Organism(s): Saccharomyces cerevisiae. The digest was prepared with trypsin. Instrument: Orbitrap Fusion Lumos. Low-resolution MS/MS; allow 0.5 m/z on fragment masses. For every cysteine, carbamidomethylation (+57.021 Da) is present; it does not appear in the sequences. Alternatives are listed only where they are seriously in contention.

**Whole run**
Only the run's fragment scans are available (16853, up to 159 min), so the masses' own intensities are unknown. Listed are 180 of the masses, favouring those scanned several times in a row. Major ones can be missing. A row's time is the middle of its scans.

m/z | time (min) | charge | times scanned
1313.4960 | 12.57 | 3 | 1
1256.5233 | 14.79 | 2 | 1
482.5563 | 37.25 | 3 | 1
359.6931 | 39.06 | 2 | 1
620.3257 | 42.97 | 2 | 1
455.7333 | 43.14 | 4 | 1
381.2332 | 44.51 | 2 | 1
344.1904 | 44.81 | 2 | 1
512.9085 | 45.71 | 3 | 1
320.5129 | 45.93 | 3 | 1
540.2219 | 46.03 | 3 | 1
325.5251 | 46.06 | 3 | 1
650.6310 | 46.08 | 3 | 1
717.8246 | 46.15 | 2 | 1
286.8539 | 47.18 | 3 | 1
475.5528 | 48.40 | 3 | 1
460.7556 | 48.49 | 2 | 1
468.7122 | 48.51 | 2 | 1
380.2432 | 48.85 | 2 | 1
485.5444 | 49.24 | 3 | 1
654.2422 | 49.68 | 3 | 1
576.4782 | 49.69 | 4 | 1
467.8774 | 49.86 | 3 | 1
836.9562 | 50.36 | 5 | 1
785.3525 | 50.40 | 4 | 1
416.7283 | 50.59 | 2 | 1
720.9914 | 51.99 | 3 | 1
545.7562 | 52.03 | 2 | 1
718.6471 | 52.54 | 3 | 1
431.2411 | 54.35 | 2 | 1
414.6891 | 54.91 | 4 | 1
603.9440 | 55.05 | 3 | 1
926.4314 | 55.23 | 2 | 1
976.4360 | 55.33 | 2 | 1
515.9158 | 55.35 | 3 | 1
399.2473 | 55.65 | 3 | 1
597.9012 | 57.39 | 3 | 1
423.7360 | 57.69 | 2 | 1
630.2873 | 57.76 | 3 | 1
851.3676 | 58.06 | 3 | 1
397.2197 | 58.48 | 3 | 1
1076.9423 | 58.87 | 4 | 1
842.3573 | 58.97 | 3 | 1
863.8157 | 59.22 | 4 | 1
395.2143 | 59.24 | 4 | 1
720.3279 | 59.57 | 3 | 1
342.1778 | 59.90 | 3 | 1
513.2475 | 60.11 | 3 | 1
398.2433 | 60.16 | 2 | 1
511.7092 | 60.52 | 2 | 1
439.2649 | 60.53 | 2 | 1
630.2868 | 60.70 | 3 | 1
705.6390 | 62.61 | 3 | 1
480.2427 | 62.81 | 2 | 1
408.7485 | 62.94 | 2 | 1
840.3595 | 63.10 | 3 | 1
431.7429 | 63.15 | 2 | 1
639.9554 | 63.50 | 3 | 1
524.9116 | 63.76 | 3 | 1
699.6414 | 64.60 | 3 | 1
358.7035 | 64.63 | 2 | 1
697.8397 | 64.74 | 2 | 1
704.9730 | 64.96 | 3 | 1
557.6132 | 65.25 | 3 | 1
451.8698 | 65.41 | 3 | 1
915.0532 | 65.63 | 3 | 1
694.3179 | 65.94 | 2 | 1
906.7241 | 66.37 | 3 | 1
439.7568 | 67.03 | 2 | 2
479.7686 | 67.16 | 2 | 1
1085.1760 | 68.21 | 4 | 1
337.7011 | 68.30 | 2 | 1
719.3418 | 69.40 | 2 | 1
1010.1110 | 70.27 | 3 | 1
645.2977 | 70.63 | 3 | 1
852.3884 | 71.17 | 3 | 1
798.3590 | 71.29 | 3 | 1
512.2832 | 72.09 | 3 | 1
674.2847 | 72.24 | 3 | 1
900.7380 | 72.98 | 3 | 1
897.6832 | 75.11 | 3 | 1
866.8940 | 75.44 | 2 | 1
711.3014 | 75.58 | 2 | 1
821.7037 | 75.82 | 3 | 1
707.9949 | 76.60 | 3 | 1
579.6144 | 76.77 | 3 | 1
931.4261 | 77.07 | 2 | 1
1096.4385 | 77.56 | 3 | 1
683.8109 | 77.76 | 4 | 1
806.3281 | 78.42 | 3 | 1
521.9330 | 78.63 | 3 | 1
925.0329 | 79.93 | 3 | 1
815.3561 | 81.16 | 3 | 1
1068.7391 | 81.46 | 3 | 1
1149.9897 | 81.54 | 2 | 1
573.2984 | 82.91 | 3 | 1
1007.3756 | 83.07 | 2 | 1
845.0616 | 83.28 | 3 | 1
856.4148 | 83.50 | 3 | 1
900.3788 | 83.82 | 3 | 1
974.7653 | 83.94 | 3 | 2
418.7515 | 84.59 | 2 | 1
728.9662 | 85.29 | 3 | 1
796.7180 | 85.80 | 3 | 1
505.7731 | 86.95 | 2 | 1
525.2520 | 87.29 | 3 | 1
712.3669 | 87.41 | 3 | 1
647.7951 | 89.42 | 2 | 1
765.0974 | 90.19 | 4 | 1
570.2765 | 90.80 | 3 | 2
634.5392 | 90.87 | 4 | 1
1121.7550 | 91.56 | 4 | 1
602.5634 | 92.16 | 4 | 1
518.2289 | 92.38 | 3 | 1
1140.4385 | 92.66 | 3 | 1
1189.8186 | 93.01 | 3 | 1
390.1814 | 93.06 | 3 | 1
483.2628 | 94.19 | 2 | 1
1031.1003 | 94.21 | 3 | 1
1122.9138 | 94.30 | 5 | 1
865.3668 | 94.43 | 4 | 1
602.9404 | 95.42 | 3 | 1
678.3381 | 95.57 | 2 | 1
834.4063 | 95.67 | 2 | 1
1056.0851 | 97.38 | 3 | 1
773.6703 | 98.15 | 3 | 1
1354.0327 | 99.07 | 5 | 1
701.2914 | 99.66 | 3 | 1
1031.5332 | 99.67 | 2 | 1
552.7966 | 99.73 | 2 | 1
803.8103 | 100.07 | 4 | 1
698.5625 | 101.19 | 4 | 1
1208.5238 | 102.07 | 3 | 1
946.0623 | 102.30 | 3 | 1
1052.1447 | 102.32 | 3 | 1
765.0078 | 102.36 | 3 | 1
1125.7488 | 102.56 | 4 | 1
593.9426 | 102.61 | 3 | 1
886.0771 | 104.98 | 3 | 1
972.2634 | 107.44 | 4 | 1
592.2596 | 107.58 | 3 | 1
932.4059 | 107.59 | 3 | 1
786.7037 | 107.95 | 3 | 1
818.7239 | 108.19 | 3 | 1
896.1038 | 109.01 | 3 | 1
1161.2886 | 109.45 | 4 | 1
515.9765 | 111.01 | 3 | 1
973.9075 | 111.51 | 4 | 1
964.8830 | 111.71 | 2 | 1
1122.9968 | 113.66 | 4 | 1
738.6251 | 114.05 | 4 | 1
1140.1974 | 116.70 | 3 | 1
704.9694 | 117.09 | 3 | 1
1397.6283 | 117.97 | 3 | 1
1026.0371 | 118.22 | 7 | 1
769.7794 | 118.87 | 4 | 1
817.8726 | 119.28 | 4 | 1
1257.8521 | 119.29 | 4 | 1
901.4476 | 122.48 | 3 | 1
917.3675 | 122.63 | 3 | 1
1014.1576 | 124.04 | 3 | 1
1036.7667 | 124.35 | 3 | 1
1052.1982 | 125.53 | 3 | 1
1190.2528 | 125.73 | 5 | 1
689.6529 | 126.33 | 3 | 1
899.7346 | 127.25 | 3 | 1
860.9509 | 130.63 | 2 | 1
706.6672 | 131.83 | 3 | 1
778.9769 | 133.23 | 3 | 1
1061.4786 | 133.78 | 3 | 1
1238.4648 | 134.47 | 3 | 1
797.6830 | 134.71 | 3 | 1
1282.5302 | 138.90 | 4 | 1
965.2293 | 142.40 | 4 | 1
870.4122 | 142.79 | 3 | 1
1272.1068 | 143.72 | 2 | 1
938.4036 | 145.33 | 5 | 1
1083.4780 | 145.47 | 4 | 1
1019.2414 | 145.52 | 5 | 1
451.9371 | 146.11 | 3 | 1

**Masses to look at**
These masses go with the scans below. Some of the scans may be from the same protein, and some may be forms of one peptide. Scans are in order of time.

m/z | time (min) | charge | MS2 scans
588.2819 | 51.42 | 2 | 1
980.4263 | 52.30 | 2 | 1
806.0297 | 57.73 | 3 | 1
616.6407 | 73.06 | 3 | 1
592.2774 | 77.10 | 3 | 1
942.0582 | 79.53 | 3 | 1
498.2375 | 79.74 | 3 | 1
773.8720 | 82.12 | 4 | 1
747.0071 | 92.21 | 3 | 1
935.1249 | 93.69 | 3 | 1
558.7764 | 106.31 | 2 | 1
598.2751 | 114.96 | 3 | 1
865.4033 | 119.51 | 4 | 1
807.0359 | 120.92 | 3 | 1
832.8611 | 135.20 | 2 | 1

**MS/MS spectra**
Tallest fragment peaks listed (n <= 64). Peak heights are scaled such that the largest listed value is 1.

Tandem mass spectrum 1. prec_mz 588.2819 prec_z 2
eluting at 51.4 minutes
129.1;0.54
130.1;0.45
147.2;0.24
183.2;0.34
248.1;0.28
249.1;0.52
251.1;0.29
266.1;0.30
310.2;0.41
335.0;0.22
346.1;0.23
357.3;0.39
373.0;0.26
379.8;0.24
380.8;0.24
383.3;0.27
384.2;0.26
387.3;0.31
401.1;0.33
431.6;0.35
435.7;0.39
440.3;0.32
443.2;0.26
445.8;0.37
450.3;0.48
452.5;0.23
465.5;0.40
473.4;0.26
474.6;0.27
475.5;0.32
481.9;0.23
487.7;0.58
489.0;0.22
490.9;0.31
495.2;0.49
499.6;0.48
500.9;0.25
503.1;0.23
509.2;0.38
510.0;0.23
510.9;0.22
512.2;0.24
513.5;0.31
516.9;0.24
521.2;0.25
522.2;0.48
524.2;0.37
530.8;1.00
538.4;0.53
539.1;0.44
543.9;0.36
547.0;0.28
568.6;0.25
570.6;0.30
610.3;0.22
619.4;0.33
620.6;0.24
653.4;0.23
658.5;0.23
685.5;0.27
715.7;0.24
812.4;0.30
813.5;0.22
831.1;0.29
Putative peptide: QHSDVAT(+79.97)PLK (confidence 80%); else QHS(+79.97)DVATPLK (confidence 15%)
Protein: Negative regulator of sporulation PMD1 (PMD1, P32634)
Peak assignments under the best match:
129.1;0.54 [y1-H2O]
130.1;0.45 [unknown]
147.2;0.24 [y1]
183.2;0.34 [unknown]
248.1;0.28 [b2-H2O]
249.1;0.52 [b2-NH3]
251.1;0.29 [unknown]
266.1;0.30 [b2]
310.2;0.41 [unknown]
335.0;0.22 [b3-H2O]
346.1;0.23 [unknown]
357.3;0.39 [y3]
373.0;0.26 [unknown]
379.8;0.24 [unknown]
380.8;0.24 [unknown]
383.3;0.27 [unknown]
384.2;0.26 [unknown]
387.3;0.31 [unknown]
401.1;0.33 [unknown]
431.6;0.35 [unknown]
435.7;0.39 [unknown]
440.3;0.32 [y4-H3PO4]
443.2;0.26 [unknown]
445.8;0.37 [unknown]
450.3;0.48 [b4-H2O]
452.5;0.23 [unknown]
465.5;0.40 [unknown]
473.4;0.26 [unknown]
474.6;0.27 [unknown]
475.5;0.32 [unknown]
481.9;0.23 [unknown]
487.7;0.58 [unknown]
489.0;0.22 [unknown]
490.9;0.31 [unknown]
495.2;0.49 [unknown]
499.6;0.48 [unknown]
500.9;0.25 [unknown]
503.1;0.23 [unknown]
509.2;0.38 [unknown]
510.0;0.23 [unknown]
510.9;0.22 [unknown]
512.2;0.24 [unknown]
513.5;0.31 [unknown]
516.9;0.24 [unknown]
521.2;0.25 [y4-NH3]
522.2;0.48 [unknown]
524.2;0.37 [y9++]
530.8;1.00 [unknown]
538.4;0.53 [y4]
539.1;0.44 [precursor-H3PO4++]
543.9;0.36 [unknown]
547.0;0.28 [unknown]
568.6;0.25 [unknown]
570.6;0.30 [unknown]
610.3;0.22 [y6-H3PO4 or a6]
619.4;0.33 [unknown]
620.6;0.24 [unknown]
653.4;0.23 [unknown]
658.5;0.23 [unknown]
685.5;0.27 [unknown]
715.7;0.24 [unknown]
812.4;0.30 [y8-H3PO4]
813.5;0.22 [unknown]
831.1;0.29 [unknown]

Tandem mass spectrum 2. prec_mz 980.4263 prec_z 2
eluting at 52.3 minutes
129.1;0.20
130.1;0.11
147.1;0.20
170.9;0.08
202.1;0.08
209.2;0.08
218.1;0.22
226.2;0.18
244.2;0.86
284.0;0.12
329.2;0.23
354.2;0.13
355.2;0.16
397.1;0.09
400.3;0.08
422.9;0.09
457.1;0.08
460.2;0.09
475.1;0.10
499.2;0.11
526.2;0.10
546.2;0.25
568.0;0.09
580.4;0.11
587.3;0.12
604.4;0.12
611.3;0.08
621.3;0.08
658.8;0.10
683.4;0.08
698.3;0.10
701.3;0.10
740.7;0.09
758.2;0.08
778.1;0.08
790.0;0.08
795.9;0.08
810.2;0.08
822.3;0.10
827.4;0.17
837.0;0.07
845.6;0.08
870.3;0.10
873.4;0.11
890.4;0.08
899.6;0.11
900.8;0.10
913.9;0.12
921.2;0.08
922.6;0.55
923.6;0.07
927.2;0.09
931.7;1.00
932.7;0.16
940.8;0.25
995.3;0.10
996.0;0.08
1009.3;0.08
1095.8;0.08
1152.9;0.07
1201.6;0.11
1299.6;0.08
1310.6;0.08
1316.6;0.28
Putative peptide: RGDITSAGST(+79.97)SGEDSSQPK (confidence 45%); else RGDITSAGS(+79.97)TSGEDSSQPK (confidence 25%); else RGDITSAGSTS(+79.97)GEDSSQPK (confidence 25%)
Protein: Uncharacterized protein YMR124W (YMR124W, P39523)
Peak assignments under the best match:
129.1;0.20 [a1 or y1-H2O]
130.1;0.11 [unknown]
147.1;0.20 [y1]
170.9;0.08 [unknown]
202.1;0.08 [unknown]
209.2;0.08 [unknown]
218.1;0.22 [unknown]
226.2;0.18 [y2-H2O]
244.2;0.86 [y2]
284.0;0.12 [unknown]
329.2;0.23 [b3]
354.2;0.13 [y3-H2O]
355.2;0.16 [y3-NH3]
397.1;0.09 [unknown]
400.3;0.08 [unknown]
422.9;0.09 [unknown]
457.1;0.08 [unknown]
460.2;0.09 [unknown]
475.1;0.10 [unknown]
499.2;0.11 [unknown]
526.2;0.10 [b5-NH3]
546.2;0.25 [y5]
568.0;0.09 [unknown]
580.4;0.11 [unknown]
587.3;0.12 [unknown]
604.4;0.12 [unknown]
611.3;0.08 [unknown]
621.3;0.08 [y12-H2O++]
658.8;0.10 [b14-H3PO4++]
683.4;0.08 [b7-H2O]
698.3;0.10 [unknown]
701.3;0.10 [b7]
740.7;0.09 [unknown]
758.2;0.08 [b8]
778.1;0.08 [unknown]
790.0;0.08 [unknown]
795.9;0.08 [unknown]
810.2;0.08 [unknown]
822.3;0.10 [unknown]
827.4;0.17 [b9-H2O]
837.0;0.07 [unknown]
845.6;0.08 [unknown]
870.3;0.10 [unknown]
873.4;0.11 [unknown]
890.4;0.08 [unknown]
899.6;0.11 [unknown]
900.8;0.10 [unknown]
913.9;0.12 [unknown]
921.2;0.08 [unknown]
922.6;0.55 [unknown]
923.6;0.07 [unknown]
927.2;0.09 [unknown]
931.7;1.00 [precursor-H3PO4++]
932.7;0.16 [unknown]
940.8;0.25 [unknown]
995.3;0.10 [unknown]
996.0;0.08 [unknown]
1009.3;0.08 [b10-NH3]
1095.8;0.08 [unknown]
1152.9;0.07 [unknown]
1201.6;0.11 [b13-H3PO4]
1299.6;0.08 [b13]
1310.6;0.08 [unknown]
1316.6;0.28 [b14-H3PO4]

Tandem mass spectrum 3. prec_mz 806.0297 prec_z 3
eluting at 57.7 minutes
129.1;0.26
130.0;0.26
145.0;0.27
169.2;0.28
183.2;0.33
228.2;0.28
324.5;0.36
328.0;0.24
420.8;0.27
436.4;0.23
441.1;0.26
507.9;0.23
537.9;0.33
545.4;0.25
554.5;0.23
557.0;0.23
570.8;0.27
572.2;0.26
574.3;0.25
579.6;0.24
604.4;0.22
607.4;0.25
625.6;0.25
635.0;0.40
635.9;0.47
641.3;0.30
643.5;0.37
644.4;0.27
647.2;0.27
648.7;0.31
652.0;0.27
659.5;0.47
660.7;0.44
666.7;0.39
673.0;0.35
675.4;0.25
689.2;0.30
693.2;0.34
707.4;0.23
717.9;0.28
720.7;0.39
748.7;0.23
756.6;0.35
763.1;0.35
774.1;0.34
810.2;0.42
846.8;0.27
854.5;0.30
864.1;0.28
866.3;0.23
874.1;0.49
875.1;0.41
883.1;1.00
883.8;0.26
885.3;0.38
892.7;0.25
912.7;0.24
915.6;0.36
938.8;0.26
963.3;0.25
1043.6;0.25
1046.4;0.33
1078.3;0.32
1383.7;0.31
Putative peptide: INT(+79.97)NEGPVQDNENHDNEIRK (confidence 90%)
Protein: Uncharacterized protein YJL049W (YJL049W, P47048)
Peak assignments:
129.1;0.26 [y1-H2O]
130.0;0.26 [unknown]
145.0;0.27 [unknown]
169.2;0.28 [unknown]
183.2;0.33 [unknown]
228.2;0.28 [b2]
324.5;0.36 [unknown]
328.0;0.24 [unknown]
420.8;0.27 [unknown]
436.4;0.23 [unknown]
441.1;0.26 [unknown]
507.9;0.23 [unknown]
537.9;0.33 [y13+++]
545.4;0.25 [y4]
554.5;0.23 [unknown]
557.0;0.23 [unknown]
570.8;0.27 [unknown]
572.2;0.26 [unknown]
574.3;0.25 [unknown]
579.6;0.24 [unknown]
604.4;0.22 [unknown]
607.4;0.25 [unknown]
625.6;0.25 [unknown]
635.0;0.40 [y10++]
635.9;0.47 [unknown]
641.3;0.30 [unknown]
643.5;0.37 [unknown]
644.4;0.27 [unknown]
647.2;0.27 [unknown]
648.7;0.31 [unknown]
652.0;0.27 [unknown]
659.5;0.47 [y5]
660.7;0.44 [unknown]
666.7;0.39 [unknown]
673.0;0.35 [unknown]
675.4;0.25 [unknown]
689.2;0.30 [unknown]
693.2;0.34 [unknown]
707.4;0.23 [unknown]
717.9;0.28 [unknown]
720.7;0.39 [unknown]
748.7;0.23 [unknown]
756.6;0.35 [y12++]
763.1;0.35 [unknown]
774.1;0.34 [unknown]
810.2;0.42 [unknown]
846.8;0.27 [unknown]
854.5;0.30 [y14++]
864.1;0.28 [unknown]
866.3;0.23 [unknown]
874.1;0.49 [unknown]
875.1;0.41 [unknown]
883.1;1.00 [y15++]
883.8;0.26 [unknown]
885.3;0.38 [unknown]
892.7;0.25 [unknown]
912.7;0.24 [unknown]
915.6;0.36 [unknown]
938.8;0.26 [unknown]
963.3;0.25 [unknown]
1043.6;0.25 [unknown]
1046.4;0.33 [unknown]
1078.3;0.32 [unknown]
1383.7;0.31 [y11]

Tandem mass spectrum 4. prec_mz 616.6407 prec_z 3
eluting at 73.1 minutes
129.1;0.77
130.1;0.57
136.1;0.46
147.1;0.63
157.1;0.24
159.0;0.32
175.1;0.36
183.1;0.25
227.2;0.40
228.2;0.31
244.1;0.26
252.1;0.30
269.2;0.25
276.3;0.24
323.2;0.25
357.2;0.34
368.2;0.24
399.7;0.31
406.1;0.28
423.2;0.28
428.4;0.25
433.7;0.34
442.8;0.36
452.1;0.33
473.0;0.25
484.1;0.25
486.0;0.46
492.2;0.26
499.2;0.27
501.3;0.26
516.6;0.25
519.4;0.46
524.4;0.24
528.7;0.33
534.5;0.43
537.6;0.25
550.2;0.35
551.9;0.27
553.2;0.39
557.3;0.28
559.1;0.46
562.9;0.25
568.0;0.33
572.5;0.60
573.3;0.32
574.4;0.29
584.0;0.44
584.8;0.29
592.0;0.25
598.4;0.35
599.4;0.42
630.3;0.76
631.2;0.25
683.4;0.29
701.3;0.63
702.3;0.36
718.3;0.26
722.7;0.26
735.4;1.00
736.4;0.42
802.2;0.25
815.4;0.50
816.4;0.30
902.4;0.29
Putative peptide: RSDLTGANSIYS(+79.97)VEKK (confidence 90%); else RSDLTGANS(+79.97)IYSVEKK (confidence 5%)
Protein: Ubiquitin carboxyl-terminal hydrolase 6 (UBP6, P43593)
Peak assignments under the best match:
129.1;0.77 [a1 or y1-H2O]
130.1;0.57 [unknown]
136.1;0.46 [immonium Y]
147.1;0.63 [y1]
157.1;0.24 [unknown]
159.0;0.32 [unknown]
175.1;0.36 [unknown]
183.1;0.25 [unknown]
227.2;0.40 [unknown]
228.2;0.31 [unknown]
244.1;0.26 [b2]
252.1;0.30 [unknown]
269.2;0.25 [unknown]
276.3;0.24 [unknown]
323.2;0.25 [unknown]
357.2;0.34 [unknown]
368.2;0.24 [y6-H3PO4++]
399.7;0.31 [unknown]
406.1;0.28 [unknown]
423.2;0.28 [unknown]
428.4;0.25 [unknown]
433.7;0.34 [unknown]
442.8;0.36 [unknown]
452.1;0.33 [b9++]
473.0;0.25 [unknown]
484.1;0.25 [unknown]
486.0;0.46 [unknown]
492.2;0.26 [unknown]
499.2;0.27 [b10-H2O++]
501.3;0.26 [unknown]
516.6;0.25 [unknown]
519.4;0.46 [unknown]
524.4;0.24 [unknown]
528.7;0.33 [unknown]
534.5;0.43 [unknown]
537.6;0.25 [unknown]
550.2;0.35 [unknown]
551.9;0.27 [unknown]
553.2;0.39 [unknown]
557.3;0.28 [unknown]
559.1;0.46 [unknown]
562.9;0.25 [unknown]
568.0;0.33 [unknown]
572.5;0.60 [unknown]
573.3;0.32 [unknown]
574.4;0.29 [unknown]
584.0;0.44 [precursor-H3PO4+++]
584.8;0.29 [unknown]
592.0;0.25 [unknown]
598.4;0.35 [unknown]
599.4;0.42 [unknown]
630.3;0.76 [b6]
631.2;0.25 [b6 isotope]
683.4;0.29 [b7-H2O]
701.3;0.63 [b7]
702.3;0.36 [b7 isotope]
718.3;0.26 [unknown]
722.7;0.26 [b13++]
735.4;1.00 [y6-H3PO4]
736.4;0.42 [y6-H3PO4 isotope]
802.2;0.25 [unknown]
815.4;0.50 [b8]
816.4;0.30 [b8 isotope]
902.4;0.29 [b9]

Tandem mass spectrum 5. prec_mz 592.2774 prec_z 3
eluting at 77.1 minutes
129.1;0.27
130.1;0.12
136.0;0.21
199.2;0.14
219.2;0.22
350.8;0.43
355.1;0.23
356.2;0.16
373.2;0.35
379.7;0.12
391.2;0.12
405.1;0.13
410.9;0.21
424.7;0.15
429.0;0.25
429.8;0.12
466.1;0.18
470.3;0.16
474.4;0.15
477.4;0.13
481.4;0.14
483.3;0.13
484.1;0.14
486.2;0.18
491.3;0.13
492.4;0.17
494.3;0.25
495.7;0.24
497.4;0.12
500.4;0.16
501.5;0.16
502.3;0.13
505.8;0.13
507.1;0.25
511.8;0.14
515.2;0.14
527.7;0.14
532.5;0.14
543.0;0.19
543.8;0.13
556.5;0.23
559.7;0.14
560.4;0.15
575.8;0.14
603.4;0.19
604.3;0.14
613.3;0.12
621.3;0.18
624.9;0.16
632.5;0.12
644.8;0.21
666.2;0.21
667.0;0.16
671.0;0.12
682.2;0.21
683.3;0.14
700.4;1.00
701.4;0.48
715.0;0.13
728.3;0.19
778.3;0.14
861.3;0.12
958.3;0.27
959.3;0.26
Putative peptide: RSSS(+79.97)FTETVPTEPTR (confidence 30%); else RSSSFTET(+79.97)VPTEPTR (confidence 25%); else RSSSFT(+79.97)ETVPTEPTR (confidence 20%); else RSS(+79.97)SFTETVPTEPTR (confidence 5%); else other (confidence 20%)
Protein: Negative regulator of sporulation PMD1 (PMD1, P32634), if the peptide is right
Peak assignments under the best match:
129.1;0.27 [a1]
130.1;0.12 [unknown]
136.0;0.21 [unknown]
199.2;0.14 [unknown]
219.2;0.22 [unknown]
350.8;0.43 [y6++]
355.1;0.23 [unknown]
356.2;0.16 [unknown]
373.2;0.35 [y3]
379.7;0.12 [unknown]
391.2;0.12 [unknown]
405.1;0.13 [unknown]
410.9;0.21 [unknown]
424.7;0.15 [unknown]
429.0;0.25 [unknown]
429.8;0.12 [unknown]
466.1;0.18 [unknown]
470.3;0.16 [unknown]
474.4;0.15 [unknown]
477.4;0.13 [unknown]
481.4;0.14 [unknown]
483.3;0.13 [unknown]
484.1;0.14 [unknown]
486.2;0.18 [unknown]
491.3;0.13 [unknown]
492.4;0.17 [unknown]
494.3;0.25 [unknown]
495.7;0.24 [unknown]
497.4;0.12 [unknown]
500.4;0.16 [unknown]
501.5;0.16 [unknown]
502.3;0.13 [unknown]
505.8;0.13 [unknown]
507.1;0.25 [unknown]
511.8;0.14 [unknown]
515.2;0.14 [unknown]
527.7;0.14 [unknown]
532.5;0.14 [unknown]
543.0;0.19 [unknown]
543.8;0.13 [unknown]
556.5;0.23 [unknown]
559.7;0.14 [precursor-H3PO4+++]
560.4;0.15 [unknown]
575.8;0.14 [unknown]
603.4;0.19 [y5]
604.3;0.14 [unknown]
613.3;0.12 [unknown]
621.3;0.18 [unknown]
624.9;0.16 [unknown]
632.5;0.12 [unknown]
644.8;0.21 [unknown]
666.2;0.21 [unknown]
667.0;0.16 [unknown]
671.0;0.12 [unknown]
682.2;0.21 [unknown]
683.3;0.14 [unknown]
700.4;1.00 [y6]
701.4;0.48 [y6 isotope]
715.0;0.13 [unknown]
728.3;0.19 [b6-H2O]
778.3;0.14 [unknown]
861.3;0.12 [unknown]
958.3;0.27 [unknown]
959.3;0.26 [unknown]

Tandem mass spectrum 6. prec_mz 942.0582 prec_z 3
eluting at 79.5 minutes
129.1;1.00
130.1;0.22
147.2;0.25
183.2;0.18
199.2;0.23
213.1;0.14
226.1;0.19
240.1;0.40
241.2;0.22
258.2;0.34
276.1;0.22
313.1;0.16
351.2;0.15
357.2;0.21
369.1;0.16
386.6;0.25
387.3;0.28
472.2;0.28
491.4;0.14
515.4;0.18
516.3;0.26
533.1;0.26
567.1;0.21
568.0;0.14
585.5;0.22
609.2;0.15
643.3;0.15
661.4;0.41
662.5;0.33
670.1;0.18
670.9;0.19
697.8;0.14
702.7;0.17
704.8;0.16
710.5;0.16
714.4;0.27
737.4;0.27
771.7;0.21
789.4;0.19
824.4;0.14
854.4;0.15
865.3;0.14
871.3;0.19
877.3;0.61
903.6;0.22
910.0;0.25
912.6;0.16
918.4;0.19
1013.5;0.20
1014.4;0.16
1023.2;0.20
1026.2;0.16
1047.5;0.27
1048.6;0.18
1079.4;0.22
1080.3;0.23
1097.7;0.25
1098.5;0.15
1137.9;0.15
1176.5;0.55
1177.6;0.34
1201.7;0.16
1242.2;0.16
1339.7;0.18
Putative peptide: KVEDIES(+79.97)ENES(+79.97)DIEEEQKQEEK (confidence 99%)
Protein: Pre-rRNA-processing protein ESF2 (ESF2, P53743)
Peak assignments:
129.1;1.00 [y1-H2O]
130.1;0.22 [unknown]
147.2;0.25 [y1]
183.2;0.18 [unknown]
199.2;0.23 [unknown]
213.1;0.14 [unknown]
226.1;0.19 [unknown]
240.1;0.40 [unknown]
241.2;0.22 [unknown]
258.2;0.34 [y2-H2O]
276.1;0.22 [y2]
313.1;0.16 [unknown]
351.2;0.15 [unknown]
357.2;0.21 [b3]
369.1;0.16 [unknown]
386.6;0.25 [unknown]
387.3;0.28 [unknown]
472.2;0.28 [b4]
491.4;0.14 [unknown]
515.4;0.18 [unknown]
516.3;0.26 [unknown]
533.1;0.26 [y4]
567.1;0.21 [unknown]
568.0;0.14 [unknown]
585.5;0.22 [unknown]
609.2;0.15 [unknown]
643.3;0.15 [unknown]
661.4;0.41 [y5]
662.5;0.33 [unknown]
670.1;0.18 [unknown]
670.9;0.19 [unknown]
697.8;0.14 [unknown]
702.7;0.17 [unknown]
704.8;0.16 [unknown]
710.5;0.16 [unknown]
714.4;0.27 [b6]
737.4;0.27 [y12-H3PO4++]
771.7;0.21 [unknown]
789.4;0.19 [y6]
824.4;0.14 [unknown]
854.4;0.15 [unknown]
865.3;0.14 [unknown]
871.3;0.19 [unknown]
877.3;0.61 [unknown]
903.6;0.22 [unknown]
910.0;0.25 [unknown]
912.6;0.16 [unknown]
918.4;0.19 [y7]
1013.5;0.20 [unknown]
1014.4;0.16 [unknown]
1023.2;0.20 [unknown]
1026.2;0.16 [unknown]
1047.5;0.27 [y8]
1048.6;0.18 [y8 isotope]
1079.4;0.22 [unknown]
1080.3;0.23 [unknown]
1097.7;0.25 [b18-H3PO4++]
1098.5;0.15 [unknown]
1137.9;0.15 [unknown]
1176.5;0.55 [y9]
1177.6;0.34 [y9 isotope]
1201.7;0.16 [b19-H2O++]
1242.2;0.16 [unknown]
1339.7;0.18 [b21++ or y21-H2O++]

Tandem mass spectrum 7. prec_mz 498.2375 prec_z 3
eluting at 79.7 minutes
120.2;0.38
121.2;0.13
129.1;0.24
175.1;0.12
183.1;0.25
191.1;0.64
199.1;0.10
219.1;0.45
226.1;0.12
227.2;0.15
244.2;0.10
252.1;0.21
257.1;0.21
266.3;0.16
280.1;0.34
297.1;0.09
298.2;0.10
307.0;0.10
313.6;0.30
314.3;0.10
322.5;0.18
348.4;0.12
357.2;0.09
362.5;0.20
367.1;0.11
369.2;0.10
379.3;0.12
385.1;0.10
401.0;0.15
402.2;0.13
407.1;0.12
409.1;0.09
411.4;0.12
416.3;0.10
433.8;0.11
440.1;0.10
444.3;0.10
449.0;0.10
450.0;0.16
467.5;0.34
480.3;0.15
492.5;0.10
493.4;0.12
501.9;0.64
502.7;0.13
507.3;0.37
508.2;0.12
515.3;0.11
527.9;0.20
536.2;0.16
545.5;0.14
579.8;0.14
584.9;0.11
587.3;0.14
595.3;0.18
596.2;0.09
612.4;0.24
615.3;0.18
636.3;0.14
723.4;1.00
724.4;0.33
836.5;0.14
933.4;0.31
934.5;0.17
Putative peptide: FASSS(+79.97)PISEGFRK (confidence 90%); else FASS(+79.97)SPISEGFRK (confidence 5%)
Protein: Negative regulator of sporulation PMD1 (PMD1, P32634)
Peak assignments under the best match:
120.2;0.38 [immonium F]
121.2;0.13 [unknown]
129.1;0.24 [unknown]
175.1;0.12 [unknown]
183.1;0.25 [unknown]
191.1;0.64 [a2]
199.1;0.10 [unknown]
219.1;0.45 [b2]
226.1;0.12 [unknown]
227.2;0.15 [unknown]
244.2;0.10 [unknown]
252.1;0.21 [unknown]
257.1;0.21 [unknown]
266.3;0.16 [unknown]
280.1;0.34 [b6-H3PO4++]
297.1;0.09 [unknown]
298.2;0.10 [unknown]
307.0;0.10 [unknown]
313.6;0.30 [unknown]
314.3;0.10 [unknown]
322.5;0.18 [unknown]
348.4;0.12 [unknown]
357.2;0.09 [unknown]
362.5;0.20 [y6++]
367.1;0.11 [unknown]
369.2;0.10 [unknown]
379.3;0.12 [unknown]
385.1;0.10 [unknown]
401.0;0.15 [unknown]
402.2;0.13 [unknown]
407.1;0.12 [unknown]
409.1;0.09 [unknown]
411.4;0.12 [unknown]
416.3;0.10 [unknown]
433.8;0.11 [unknown]
440.1;0.10 [unknown]
444.3;0.10 [unknown]
449.0;0.10 [unknown]
450.0;0.16 [unknown]
467.5;0.34 [y8++]
480.3;0.15 [unknown]
492.5;0.10 [precursor-H2O+++]
493.4;0.12 [unknown]
501.9;0.64 [y9-H3PO4++]
502.7;0.13 [unknown]
507.3;0.37 [y4]
508.2;0.12 [y4 isotope]
515.3;0.11 [unknown]
527.9;0.20 [unknown]
536.2;0.16 [unknown]
545.5;0.14 [y10-H3PO4++]
579.8;0.14 [unknown]
584.9;0.11 [unknown]
587.3;0.14 [unknown]
595.3;0.18 [unknown]
596.2;0.09 [unknown]
612.4;0.24 [unknown]
615.3;0.18 [unknown]
636.3;0.14 [y5]
723.4;1.00 [y6]
724.4;0.33 [y6 isotope]
836.5;0.14 [y7]
933.4;0.31 [y8]
934.5;0.17 [y8 isotope]

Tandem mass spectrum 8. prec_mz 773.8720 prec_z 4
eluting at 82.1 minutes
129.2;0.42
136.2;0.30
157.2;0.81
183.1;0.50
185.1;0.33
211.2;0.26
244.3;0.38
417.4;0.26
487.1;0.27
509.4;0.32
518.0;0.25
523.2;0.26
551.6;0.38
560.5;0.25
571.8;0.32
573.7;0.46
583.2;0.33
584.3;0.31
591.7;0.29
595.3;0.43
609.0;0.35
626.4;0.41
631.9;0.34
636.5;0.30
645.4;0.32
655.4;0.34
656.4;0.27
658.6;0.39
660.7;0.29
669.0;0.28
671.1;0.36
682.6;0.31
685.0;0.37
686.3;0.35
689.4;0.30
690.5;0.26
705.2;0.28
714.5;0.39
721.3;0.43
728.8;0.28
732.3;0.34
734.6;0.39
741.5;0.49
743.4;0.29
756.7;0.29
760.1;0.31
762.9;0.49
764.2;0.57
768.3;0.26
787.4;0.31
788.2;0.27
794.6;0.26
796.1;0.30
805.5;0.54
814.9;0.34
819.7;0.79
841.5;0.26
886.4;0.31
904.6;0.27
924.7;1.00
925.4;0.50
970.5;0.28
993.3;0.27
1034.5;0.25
Putative peptide: AISHNKLS(+79.97)PSEPILCADEEDSRSNTLK selected as M+1 (confidence 80%); else AISHNKLSPS(+79.97)EPILCADEEDSRSNTLK selected as M+1 (confidence 5%); else other (confidence 15%)
Protein: Negative regulator of sporulation PMD1 (PMD1, P32634)
Peak assignments under the best match:
129.2;0.42 [y1-H2O]
136.2;0.30 [unknown]
157.2;0.81 [a2]
183.1;0.50 [unknown]
185.1;0.33 [b2]
211.2;0.26 [unknown]
244.3;0.38 [a3]
417.4;0.26 [b8-H3PO4++]
487.1;0.27 [unknown]
509.4;0.32 [unknown]
518.0;0.25 [unknown]
523.2;0.26 [b5]
551.6;0.38 [unknown]
560.5;0.25 [unknown]
571.8;0.32 [unknown]
573.7;0.46 [unknown]
583.2;0.33 [unknown]
584.3;0.31 [unknown]
591.7;0.29 [unknown]
595.3;0.43 [unknown]
609.0;0.35 [unknown]
626.4;0.41 [unknown]
631.9;0.34 [unknown]
636.5;0.30 [unknown]
645.4;0.32 [unknown]
655.4;0.34 [unknown]
656.4;0.27 [unknown]
658.6;0.39 [unknown]
660.7;0.29 [unknown]
669.0;0.28 [unknown]
671.1;0.36 [unknown]
682.6;0.31 [unknown]
685.0;0.37 [unknown]
686.3;0.35 [unknown]
689.4;0.30 [unknown]
690.5;0.26 [unknown]
705.2;0.28 [unknown]
714.5;0.39 [unknown]
721.3;0.43 [y19+++]
728.8;0.28 [unknown]
732.3;0.34 [unknown]
734.6;0.39 [unknown]
741.5;0.49 [unknown]
743.4;0.29 [unknown]
756.7;0.29 [unknown]
760.1;0.31 [unknown]
762.9;0.49 [y13++]
764.2;0.57 [unknown]
768.3;0.26 [unknown]
787.4;0.31 [unknown]
788.2;0.27 [unknown]
794.6;0.26 [unknown]
796.1;0.30 [unknown]
805.5;0.54 [y7]
814.9;0.34 [unknown]
819.7;0.79 [y14++]
841.5;0.26 [unknown]
886.4;0.31 [unknown]
904.6;0.27 [unknown]
924.7;1.00 [y16++]
925.4;0.50 [unknown]
970.5;0.28 [unknown]
993.3;0.27 [unknown]
1034.5;0.25 [unknown]

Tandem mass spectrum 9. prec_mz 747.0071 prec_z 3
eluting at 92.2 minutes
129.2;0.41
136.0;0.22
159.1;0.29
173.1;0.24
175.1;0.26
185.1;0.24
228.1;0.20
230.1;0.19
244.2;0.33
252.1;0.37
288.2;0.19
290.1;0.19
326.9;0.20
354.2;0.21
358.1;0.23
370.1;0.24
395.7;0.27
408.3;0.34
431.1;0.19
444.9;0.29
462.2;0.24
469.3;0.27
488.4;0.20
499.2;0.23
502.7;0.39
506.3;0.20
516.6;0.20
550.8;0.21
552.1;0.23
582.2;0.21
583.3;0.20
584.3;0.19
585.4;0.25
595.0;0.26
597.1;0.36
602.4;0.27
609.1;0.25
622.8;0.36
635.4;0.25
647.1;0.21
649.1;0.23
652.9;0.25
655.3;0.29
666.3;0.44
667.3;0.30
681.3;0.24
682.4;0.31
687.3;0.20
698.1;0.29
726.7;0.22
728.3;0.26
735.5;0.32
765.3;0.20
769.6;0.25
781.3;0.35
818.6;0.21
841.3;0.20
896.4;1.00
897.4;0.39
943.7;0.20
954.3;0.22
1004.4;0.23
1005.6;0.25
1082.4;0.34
Putative peptide: RAS(+79.97)TVGTTTN(+0.98)SSVDDGFSSIR (confidence 90%)
Protein: Negative regulator of sporulation PMD1 (PMD1, P32634)
Peak assignments:
129.2;0.41 [a1]
136.0;0.22 [unknown]
159.1;0.29 [unknown]
173.1;0.24 [unknown]
175.1;0.26 [y1]
185.1;0.24 [unknown]
228.1;0.20 [b2]
230.1;0.19 [unknown]
244.2;0.33 [unknown]
252.1;0.37 [unknown]
288.2;0.19 [y2]
290.1;0.19 [unknown]
326.9;0.20 [unknown]
354.2;0.21 [unknown]
358.1;0.23 [y3-NH3]
370.1;0.24 [unknown]
395.7;0.27 [unknown]
408.3;0.34 [unknown]
431.1;0.19 [unknown]
444.9;0.29 [unknown]
462.2;0.24 [y4]
469.3;0.27 [unknown]
488.4;0.20 [unknown]
499.2;0.23 [unknown]
502.7;0.39 [unknown]
506.3;0.20 [unknown]
516.6;0.20 [unknown]
550.8;0.21 [unknown]
552.1;0.23 [unknown]
582.2;0.21 [unknown]
583.3;0.20 [unknown]
584.3;0.19 [unknown]
585.4;0.25 [y11++]
595.0;0.26 [b5]
597.1;0.36 [unknown]
602.4;0.27 [unknown]
609.1;0.25 [y5]
622.8;0.36 [b12++]
635.4;0.25 [unknown]
647.1;0.21 [unknown]
649.1;0.23 [unknown]
652.9;0.25 [unknown]
655.3;0.29 [b7-H3PO4]
666.3;0.44 [y6]
667.3;0.30 [unknown]
681.3;0.24 [unknown]
682.4;0.31 [unknown]
687.3;0.20 [unknown]
698.1;0.29 [unknown]
726.7;0.22 [unknown]
728.3;0.26 [unknown]
735.5;0.32 [unknown]
765.3;0.20 [unknown]
769.6;0.25 [unknown]
781.3;0.35 [y7]
818.6;0.21 [unknown]
841.3;0.20 [unknown]
896.4;1.00 [y8]
897.4;0.39 [y8 isotope]
943.7;0.20 [unknown]
954.3;0.22 [unknown]
1004.4;0.23 [unknown]
1005.6;0.25 [unknown]
1082.4;0.34 [y10]

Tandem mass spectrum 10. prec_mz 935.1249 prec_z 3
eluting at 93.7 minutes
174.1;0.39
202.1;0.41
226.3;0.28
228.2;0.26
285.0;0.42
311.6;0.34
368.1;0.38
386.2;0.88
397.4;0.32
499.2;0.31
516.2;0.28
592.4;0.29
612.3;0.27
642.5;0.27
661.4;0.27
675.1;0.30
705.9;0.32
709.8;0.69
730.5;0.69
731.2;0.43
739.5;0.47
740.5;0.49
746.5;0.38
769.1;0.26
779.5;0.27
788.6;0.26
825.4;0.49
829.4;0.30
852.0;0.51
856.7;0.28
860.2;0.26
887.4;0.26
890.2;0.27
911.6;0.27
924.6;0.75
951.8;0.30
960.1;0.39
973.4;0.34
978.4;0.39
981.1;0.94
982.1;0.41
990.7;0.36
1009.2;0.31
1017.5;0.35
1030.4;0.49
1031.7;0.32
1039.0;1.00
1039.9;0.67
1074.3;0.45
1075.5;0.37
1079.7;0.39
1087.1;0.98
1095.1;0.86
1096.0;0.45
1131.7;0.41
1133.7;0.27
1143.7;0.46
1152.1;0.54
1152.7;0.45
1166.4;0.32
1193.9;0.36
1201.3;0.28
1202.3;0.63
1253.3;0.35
Putative peptide: NSTTIIDLES(+79.97)GDEGNRNITAPPRPR (confidence 90%); else NSTTIIDLESGDEGNRNIT(+79.97)APPRPR (confidence 5%)
Protein: ATP-dependent DNA helicase RRM3 (RRM3, P38766)
Peak assignments under the best match:
174.1;0.39 [a2]
202.1;0.41 [b2]
226.3;0.28 [unknown]
228.2;0.26 [unknown]
285.0;0.42 [unknown]
311.6;0.34 [unknown]
368.1;0.38 [unknown]
386.2;0.88 [unknown]
397.4;0.32 [unknown]
499.2;0.31 [unknown]
516.2;0.28 [unknown]
592.4;0.29 [unknown]
612.3;0.27 [b6-H2O]
642.5;0.27 [unknown]
661.4;0.27 [unknown]
675.1;0.30 [y12++]
705.9;0.32 [unknown]
709.8;0.69 [unknown]
730.5;0.69 [unknown]
731.2;0.43 [unknown]
739.5;0.47 [y13++]
740.5;0.49 [unknown]
746.5;0.38 [unknown]
769.1;0.26 [unknown]
779.5;0.27 [unknown]
788.6;0.26 [unknown]
825.4;0.49 [y15++]
829.4;0.30 [unknown]
852.0;0.51 [unknown]
856.7;0.28 [unknown]
860.2;0.26 [y16-H3PO4++]
887.4;0.26 [unknown]
890.2;0.27 [unknown]
911.6;0.27 [unknown]
924.6;0.75 [unknown]
951.8;0.30 [unknown]
960.1;0.39 [unknown]
973.4;0.34 [y17++]
978.4;0.39 [unknown]
981.1;0.94 [unknown]
982.1;0.41 [unknown]
990.7;0.36 [unknown]
1009.2;0.31 [unknown]
1017.5;0.35 [unknown]
1030.4;0.49 [y18++]
1031.7;0.32 [unknown]
1039.0;1.00 [unknown]
1039.9;0.67 [unknown]
1074.3;0.45 [unknown]
1075.5;0.37 [unknown]
1079.7;0.39 [unknown]
1087.1;0.98 [unknown]
1095.1;0.86 [unknown]
1096.0;0.45 [unknown]
1131.7;0.41 [unknown]
1133.7;0.27 [unknown]
1143.7;0.46 [unknown]
1152.1;0.54 [unknown]
1152.7;0.45 [unknown]
1166.4;0.32 [unknown]
1193.9;0.36 [unknown]
1201.3;0.28 [unknown]
1202.3;0.63 [unknown]
1253.3;0.35 [unknown]

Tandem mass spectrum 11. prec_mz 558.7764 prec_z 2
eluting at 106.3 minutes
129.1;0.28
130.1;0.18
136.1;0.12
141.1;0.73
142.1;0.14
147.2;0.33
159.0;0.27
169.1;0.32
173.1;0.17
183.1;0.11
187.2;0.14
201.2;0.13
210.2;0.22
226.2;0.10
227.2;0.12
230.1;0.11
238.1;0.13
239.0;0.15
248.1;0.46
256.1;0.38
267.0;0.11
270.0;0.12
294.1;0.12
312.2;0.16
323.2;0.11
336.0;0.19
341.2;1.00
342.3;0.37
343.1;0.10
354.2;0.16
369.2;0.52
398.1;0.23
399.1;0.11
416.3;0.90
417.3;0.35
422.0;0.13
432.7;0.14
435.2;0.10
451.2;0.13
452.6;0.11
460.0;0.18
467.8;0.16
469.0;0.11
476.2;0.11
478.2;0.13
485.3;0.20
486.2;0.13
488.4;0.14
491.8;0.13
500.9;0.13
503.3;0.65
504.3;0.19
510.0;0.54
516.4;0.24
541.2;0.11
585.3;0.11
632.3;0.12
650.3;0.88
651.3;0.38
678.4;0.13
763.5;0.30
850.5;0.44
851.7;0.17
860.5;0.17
Putative peptide: S(+79.97)VSLFSPATK (confidence 95%)
Protein: Negative regulator of sporulation PMD1 (PMD1, P32634)
Peak assignments:
129.1;0.28 [y1-H2O]
130.1;0.18 [unknown]
136.1;0.12 [unknown]
141.1;0.73 [unknown]
142.1;0.14 [unknown]
147.2;0.33 [y1]
159.0;0.27 [unknown]
169.1;0.32 [b2-H3PO4]
173.1;0.17 [unknown]
183.1;0.11 [unknown]
187.2;0.14 [unknown]
201.2;0.13 [unknown]
210.2;0.22 [unknown]
226.2;0.10 [unknown]
227.2;0.12 [unknown]
230.1;0.11 [y2-H2O]
238.1;0.13 [unknown]
239.0;0.15 [a2]
248.1;0.46 [y2]
256.1;0.38 [b3-H3PO4]
267.0;0.11 [b2]
270.0;0.12 [unknown]
294.1;0.12 [unknown]
312.2;0.16 [unknown]
323.2;0.11 [unknown]
336.0;0.19 [b3-H2O]
341.2;1.00 [unknown]
342.3;0.37 [unknown]
343.1;0.10 [unknown]
354.2;0.16 [b3]
369.2;0.52 [b4-H3PO4]
398.1;0.23 [unknown]
399.1;0.11 [unknown]
416.3;0.90 [y4]
417.3;0.35 [y4 isotope]
422.0;0.13 [unknown]
432.7;0.14 [unknown]
435.2;0.10 [unknown]
451.2;0.13 [unknown]
452.6;0.11 [unknown]
460.0;0.18 [unknown]
467.8;0.16 [unknown]
469.0;0.11 [unknown]
476.2;0.11 [unknown]
478.2;0.13 [unknown]
485.3;0.20 [y5-H2O]
486.2;0.13 [unknown]
488.4;0.14 [unknown]
491.8;0.13 [unknown]
500.9;0.13 [unknown]
503.3;0.65 [y5]
504.3;0.19 [y5 isotope]
510.0;0.54 [precursor-H3PO4++]
516.4;0.24 [b5-H3PO4]
541.2;0.11 [unknown]
585.3;0.11 [unknown]
632.3;0.12 [y6-H2O]
650.3;0.88 [y6]
651.3;0.38 [y6 isotope]
678.4;0.13 [unknown]
763.5;0.30 [y7]
850.5;0.44 [y8]
851.7;0.17 [y8 isotope]
860.5;0.17 [unknown]

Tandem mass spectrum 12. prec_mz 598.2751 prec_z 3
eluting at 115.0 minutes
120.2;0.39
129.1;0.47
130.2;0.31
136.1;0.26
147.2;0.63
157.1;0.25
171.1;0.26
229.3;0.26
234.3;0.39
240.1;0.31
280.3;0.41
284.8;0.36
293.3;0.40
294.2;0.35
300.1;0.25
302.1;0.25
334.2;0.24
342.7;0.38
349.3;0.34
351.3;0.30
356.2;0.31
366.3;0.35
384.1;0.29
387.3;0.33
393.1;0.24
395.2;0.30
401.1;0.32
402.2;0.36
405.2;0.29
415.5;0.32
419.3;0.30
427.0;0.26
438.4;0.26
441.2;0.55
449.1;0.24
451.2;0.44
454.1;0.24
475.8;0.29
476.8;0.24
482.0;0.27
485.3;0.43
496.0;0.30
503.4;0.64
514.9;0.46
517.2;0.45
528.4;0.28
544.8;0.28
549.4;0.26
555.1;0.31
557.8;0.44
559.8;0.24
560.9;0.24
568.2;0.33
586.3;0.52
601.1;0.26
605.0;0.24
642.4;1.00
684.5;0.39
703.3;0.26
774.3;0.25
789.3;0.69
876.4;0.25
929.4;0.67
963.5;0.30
Putative peptide: KAS(+79.97)SFTQSSFSNFFK (confidence 55%); else KASS(+79.97)FTQSSFSNFFK (confidence 35%); else KASSFT(+79.97)QSSFSNFFK (confidence 5%)
Protein: Uncharacterized protein YMR124W (YMR124W, P39523)
Peak assignments under the best match:
120.2;0.39 [immonium F]
129.1;0.47 [y1-H2O]
130.2;0.31 [unknown]
136.1;0.26 [unknown]
147.2;0.63 [y1]
157.1;0.25 [unknown]
171.1;0.26 [unknown]
229.3;0.26 [unknown]
234.3;0.39 [unknown]
240.1;0.31 [unknown]
280.3;0.41 [unknown]
284.8;0.36 [unknown]
293.3;0.40 [unknown]
294.2;0.35 [y2]
300.1;0.25 [unknown]
302.1;0.25 [unknown]
334.2;0.24 [unknown]
342.7;0.38 [unknown]
349.3;0.34 [unknown]
351.3;0.30 [unknown]
356.2;0.31 [b4-H3PO4]
366.3;0.35 [unknown]
384.1;0.29 [unknown]
387.3;0.33 [unknown]
393.1;0.24 [unknown]
395.2;0.30 [unknown]
401.1;0.32 [unknown]
402.2;0.36 [unknown]
405.2;0.29 [unknown]
415.5;0.32 [unknown]
419.3;0.30 [unknown]
427.0;0.26 [unknown]
438.4;0.26 [unknown]
441.2;0.55 [y3]
449.1;0.24 [unknown]
451.2;0.44 [unknown]
454.1;0.24 [b4 or b9-H3PO4++]
475.8;0.29 [unknown]
476.8;0.24 [unknown]
482.0;0.27 [unknown]
485.3;0.43 [unknown]
496.0;0.30 [unknown]
503.4;0.64 [unknown]
514.9;0.46 [unknown]
517.2;0.45 [unknown]
528.4;0.28 [unknown]
544.8;0.28 [unknown]
549.4;0.26 [unknown]
555.1;0.31 [unknown]
557.8;0.44 [unknown]
559.8;0.24 [unknown]
560.9;0.24 [unknown]
568.2;0.33 [unknown]
586.3;0.52 [unknown]
601.1;0.26 [unknown]
605.0;0.24 [unknown]
642.4;1.00 [y5]
684.5;0.39 [unknown]
703.3;0.26 [unknown]
774.3;0.25 [unknown]
789.3;0.69 [y6]
876.4;0.25 [y7]
929.4;0.67 [unknown]
963.5;0.30 [y8]

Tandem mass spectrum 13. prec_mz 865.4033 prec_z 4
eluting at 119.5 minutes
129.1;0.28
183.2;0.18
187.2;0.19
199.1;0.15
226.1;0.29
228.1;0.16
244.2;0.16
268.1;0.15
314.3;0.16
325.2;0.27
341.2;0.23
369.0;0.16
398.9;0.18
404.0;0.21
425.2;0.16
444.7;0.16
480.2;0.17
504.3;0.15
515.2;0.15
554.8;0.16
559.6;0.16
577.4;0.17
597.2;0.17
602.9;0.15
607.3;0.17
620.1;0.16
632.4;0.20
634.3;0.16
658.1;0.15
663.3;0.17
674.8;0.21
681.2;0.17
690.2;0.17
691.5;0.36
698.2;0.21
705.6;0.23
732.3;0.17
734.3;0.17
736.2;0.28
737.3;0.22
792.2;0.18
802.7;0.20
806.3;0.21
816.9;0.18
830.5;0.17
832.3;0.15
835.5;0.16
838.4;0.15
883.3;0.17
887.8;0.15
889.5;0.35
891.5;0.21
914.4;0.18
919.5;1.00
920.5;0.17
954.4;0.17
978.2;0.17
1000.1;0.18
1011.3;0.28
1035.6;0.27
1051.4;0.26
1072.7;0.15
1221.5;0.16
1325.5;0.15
Putative peptide: RSFISNTLPLNIDSASESDNFVPHM(+15.99)DGS(+79.97)PSK (confidence 45%); else RSFISNTLPLNIDSASESDNFVPHM(+15.99)DGSPS(+79.97)K (confidence 40%); else other (confidence 15%)
Protein: Uncharacterized protein YMR124W (YMR124W, P39523)
Peak assignments under the best match:
129.1;0.28 [a1 or y1-H2O]
183.2;0.18 [unknown]
187.2;0.19 [unknown]
199.1;0.15 [unknown]
226.1;0.29 [b2-H2O]
228.1;0.16 [unknown]
244.2;0.16 [b2]
268.1;0.15 [unknown]
314.3;0.16 [unknown]
325.2;0.27 [unknown]
341.2;0.23 [unknown]
369.0;0.16 [unknown]
398.9;0.18 [unknown]
404.0;0.21 [b7++]
425.2;0.16 [unknown]
444.7;0.16 [unknown]
480.2;0.17 [y4-H2O]
504.3;0.15 [b4]
515.2;0.15 [unknown]
554.8;0.16 [unknown]
559.6;0.16 [unknown]
577.4;0.17 [unknown]
597.2;0.17 [unknown]
602.9;0.15 [unknown]
607.3;0.17 [unknown]
620.1;0.16 [unknown]
632.4;0.20 [unknown]
634.3;0.16 [y17+++]
658.1;0.15 [unknown]
663.3;0.17 [unknown]
674.8;0.21 [unknown]
681.2;0.17 [unknown]
690.2;0.17 [unknown]
691.5;0.36 [unknown]
698.2;0.21 [unknown]
705.6;0.23 [unknown]
732.3;0.17 [unknown]
734.3;0.17 [unknown]
736.2;0.28 [unknown]
737.3;0.22 [unknown]
792.2;0.18 [unknown]
802.7;0.20 [unknown]
806.3;0.21 [b7]
816.9;0.18 [unknown]
830.5;0.17 [unknown]
832.3;0.15 [unknown]
835.5;0.16 [unknown]
838.4;0.15 [unknown]
883.3;0.17 [unknown]
887.8;0.15 [unknown]
889.5;0.35 [unknown]
891.5;0.21 [unknown]
914.4;0.18 [unknown]
919.5;1.00 [b8]
920.5;0.17 [b8 isotope]
954.4;0.17 [y8]
978.2;0.17 [unknown]
1000.1;0.18 [unknown]
1011.3;0.28 [unknown]
1035.6;0.27 [unknown]
1051.4;0.26 [y9]
1072.7;0.15 [y29+++ or b20-H2O++]
1221.5;0.16 [unknown]
1325.5;0.15 [unknown]

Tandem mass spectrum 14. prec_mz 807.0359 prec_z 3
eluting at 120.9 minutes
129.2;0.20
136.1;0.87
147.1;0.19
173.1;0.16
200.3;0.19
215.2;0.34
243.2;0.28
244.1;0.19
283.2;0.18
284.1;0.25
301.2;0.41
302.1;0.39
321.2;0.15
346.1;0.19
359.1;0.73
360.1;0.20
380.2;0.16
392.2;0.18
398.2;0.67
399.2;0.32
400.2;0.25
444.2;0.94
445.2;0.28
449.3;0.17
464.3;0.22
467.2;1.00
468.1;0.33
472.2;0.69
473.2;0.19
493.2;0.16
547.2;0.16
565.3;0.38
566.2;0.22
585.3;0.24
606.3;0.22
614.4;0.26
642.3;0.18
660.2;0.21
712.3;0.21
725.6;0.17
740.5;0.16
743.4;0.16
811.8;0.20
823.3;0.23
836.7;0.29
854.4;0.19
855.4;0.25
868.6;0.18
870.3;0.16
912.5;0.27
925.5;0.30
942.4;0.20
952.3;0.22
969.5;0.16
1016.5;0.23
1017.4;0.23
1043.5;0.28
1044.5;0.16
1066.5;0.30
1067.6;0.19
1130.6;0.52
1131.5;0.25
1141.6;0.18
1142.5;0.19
Putative peptide: LENSTDINEYVTAQEFPS(+79.97)PGK (confidence 99%)
Protein: Uncharacterized protein YMR124W (YMR124W, P39523)
Peak assignments:
129.2;0.20 [unknown]
136.1;0.87 [immonium Y]
147.1;0.19 [y1]
173.1;0.16 [unknown]
200.3;0.19 [unknown]
215.2;0.34 [a2]
243.2;0.28 [b2]
244.1;0.19 [unknown]
283.2;0.18 [y3-H2O or y5++]
284.1;0.25 [unknown]
301.2;0.41 [y3]
302.1;0.39 [unknown]
321.2;0.15 [unknown]
346.1;0.19 [unknown]
359.1;0.73 [unknown]
360.1;0.20 [unknown]
380.2;0.16 [unknown]
392.2;0.18 [unknown]
398.2;0.67 [unknown]
399.2;0.32 [unknown]
400.2;0.25 [unknown]
444.2;0.94 [b4]
445.2;0.28 [b4 isotope]
449.3;0.17 [unknown]
464.3;0.22 [unknown]
467.2;1.00 [y5-H3PO4]
468.1;0.33 [unknown]
472.2;0.69 [unknown]
473.2;0.19 [unknown]
493.2;0.16 [unknown]
547.2;0.16 [y5-H2O]
565.3;0.38 [y5]
566.2;0.22 [unknown]
585.3;0.24 [unknown]
606.3;0.22 [unknown]
614.4;0.26 [y6-H3PO4]
642.3;0.18 [b6-H2O]
660.2;0.21 [b6]
712.3;0.21 [y6]
725.6;0.17 [unknown]
740.5;0.16 [unknown]
743.4;0.16 [y7-H3PO4]
811.8;0.20 [unknown]
823.3;0.23 [y7-H2O]
836.7;0.29 [unknown]
854.4;0.19 [b15++]
855.4;0.25 [unknown]
868.6;0.18 [unknown]
870.3;0.16 [unknown]
912.5;0.27 [unknown]
925.5;0.30 [unknown]
942.4;0.20 [y9-H3PO4]
952.3;0.22 [y8-NH3]
969.5;0.16 [y8]
1016.5;0.23 [b9]
1017.4;0.23 [unknown]
1043.5;0.28 [y10-H3PO4]
1044.5;0.16 [y10-H3PO4 isotope]
1066.5;0.30 [unknown]
1067.6;0.19 [unknown]
1130.6;0.52 [unknown]
1131.5;0.25 [unknown]
1141.6;0.18 [y10]
1142.5;0.19 [unknown]

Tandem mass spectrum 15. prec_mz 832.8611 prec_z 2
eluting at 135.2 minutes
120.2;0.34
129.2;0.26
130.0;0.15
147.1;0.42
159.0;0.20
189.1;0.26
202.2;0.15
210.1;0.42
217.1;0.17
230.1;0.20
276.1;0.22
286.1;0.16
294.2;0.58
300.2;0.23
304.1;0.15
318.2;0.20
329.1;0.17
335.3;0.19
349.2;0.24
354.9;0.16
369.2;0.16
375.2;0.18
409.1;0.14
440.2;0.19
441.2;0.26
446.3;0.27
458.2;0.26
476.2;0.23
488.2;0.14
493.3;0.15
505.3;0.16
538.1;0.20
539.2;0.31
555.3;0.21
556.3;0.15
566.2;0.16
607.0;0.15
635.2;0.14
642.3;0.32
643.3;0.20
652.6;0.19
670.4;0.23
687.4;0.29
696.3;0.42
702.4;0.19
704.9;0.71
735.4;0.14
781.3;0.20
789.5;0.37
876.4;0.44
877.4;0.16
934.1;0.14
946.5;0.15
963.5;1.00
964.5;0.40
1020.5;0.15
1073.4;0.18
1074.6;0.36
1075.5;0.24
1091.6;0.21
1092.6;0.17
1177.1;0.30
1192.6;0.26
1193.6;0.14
Putative peptide: ASS(+79.97)FTQSSFSNFFK (confidence 95%)
Protein: Uncharacterized protein YMR124W (YMR124W, P39523)
Peak assignments:
120.2;0.34 [immonium F]
129.2;0.26 [y1-H2O]
130.0;0.15 [unknown]
147.1;0.42 [y1]
159.0;0.20 [b2]
189.1;0.26 [unknown]
202.2;0.15 [unknown]
210.1;0.42 [unknown]
217.1;0.17 [unknown]
230.1;0.20 [unknown]
276.1;0.22 [y2-H2O]
286.1;0.16 [unknown]
294.2;0.58 [y2]
300.2;0.23 [unknown]
304.1;0.15 [unknown]
318.2;0.20 [unknown]
329.1;0.17 [unknown]
335.3;0.19 [unknown]
349.2;0.24 [unknown]
354.9;0.16 [unknown]
369.2;0.16 [unknown]
375.2;0.18 [b4-H3PO4]
409.1;0.14 [unknown]
440.2;0.19 [unknown]
441.2;0.26 [y3]
446.3;0.27 [unknown]
458.2;0.26 [unknown]
476.2;0.23 [b5-H3PO4]
488.2;0.14 [unknown]
493.3;0.15 [unknown]
505.3;0.16 [unknown]
538.1;0.20 [unknown]
539.2;0.31 [unknown]
555.3;0.21 [y4]
556.3;0.15 [unknown]
566.2;0.16 [unknown]
607.0;0.15 [unknown]
635.2;0.14 [unknown]
642.3;0.32 [y5]
643.3;0.20 [unknown]
652.6;0.19 [unknown]
670.4;0.23 [y11++]
687.4;0.29 [unknown]
696.3;0.42 [unknown]
702.4;0.19 [b6]
704.9;0.71 [y12-H3PO4++]
735.4;0.14 [unknown]
781.3;0.20 [unknown]
789.5;0.37 [y6]
876.4;0.44 [y7 or b8]
877.4;0.16 [unknown]
934.1;0.14 [unknown]
946.5;0.15 [y8-NH3]
963.5;1.00 [y8]
964.5;0.40 [y8 isotope]
1020.5;0.15 [unknown]
1073.4;0.18 [unknown]
1074.6;0.36 [y9-NH3]
1075.5;0.24 [y9-NH3 isotope]
1091.6;0.21 [y9]
1092.6;0.17 [y9 isotope]
1177.1;0.30 [unknown]
1192.6;0.26 [y10]
1193.6;0.14 [y10 isotope]

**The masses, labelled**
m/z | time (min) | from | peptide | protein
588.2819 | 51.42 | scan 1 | QHSDVAT(+79.97)PLK (site uncertain) | PMD1
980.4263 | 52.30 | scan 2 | RGDITSAGST(+79.97)SGEDSSQPK (site uncertain) | YMR124W
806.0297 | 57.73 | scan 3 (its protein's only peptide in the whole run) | INT(+79.97)NEGPVQDNENHDNEIRK | YJL049W (rests on one peptide)
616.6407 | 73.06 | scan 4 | RSDLTGANSIYS(+79.97)VEKK (site uncertain) | UBP6
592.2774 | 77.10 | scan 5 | RSSS(+79.97)FTETVPTEPTR (only a guess) | PMD1, if the peptide is right
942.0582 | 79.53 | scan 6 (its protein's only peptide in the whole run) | KVEDIES(+79.97)ENES(+79.97)DIEEEQKQEEK | ESF2 (rests on one peptide)
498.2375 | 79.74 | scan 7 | FASSS(+79.97)PISEGFRK (site uncertain) | PMD1
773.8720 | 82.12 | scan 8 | AISHNKLS(+79.97)PSEPILCADEEDSRSNTLK selected as M+1 (site uncertain) | PMD1
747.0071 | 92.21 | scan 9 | RAS(+79.97)TVGTTTN(+0.98)SSVDDGFSSIR | PMD1
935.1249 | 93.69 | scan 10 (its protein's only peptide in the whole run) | NSTTIIDLES(+79.97)GDEGNRNITAPPRPR (site uncertain) | RRM3 (rests on one peptide)
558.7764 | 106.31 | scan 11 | S(+79.97)VSLFSPATK | PMD1
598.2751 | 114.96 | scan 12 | KAS(+79.97)SFTQSSFSNFFK (site uncertain) | YMR124W
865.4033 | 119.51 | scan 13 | RSFISNTLPLNIDSASESDNFVPHM(+15.99)DGS(+79.97)PSK (site uncertain) | YMR124W
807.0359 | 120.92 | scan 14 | LENSTDINEYVTAQEFPS(+79.97)PGK | YMR124W
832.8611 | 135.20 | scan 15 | ASS(+79.97)FTQSSFSNFFK | YMR124W

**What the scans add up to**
- Scans 1, 7, 8, 9 and 11: 5 peptides of Negative regulator of sporulation PMD1 (PMD1, P32634). These scans cover residues 702-728, 815-835, 1307-1316, 1618-1627 and 1638-1650 of its 1753 residues. Scan 5 may belong here too.
- Scans 2, 12, 13, 14 and 15: 5 peptides of Uncharacterized protein YMR124W (YMR124W, P39523). These scans cover residues 136-150, 602-622, 720-750 and 787-805 of its 943 residues.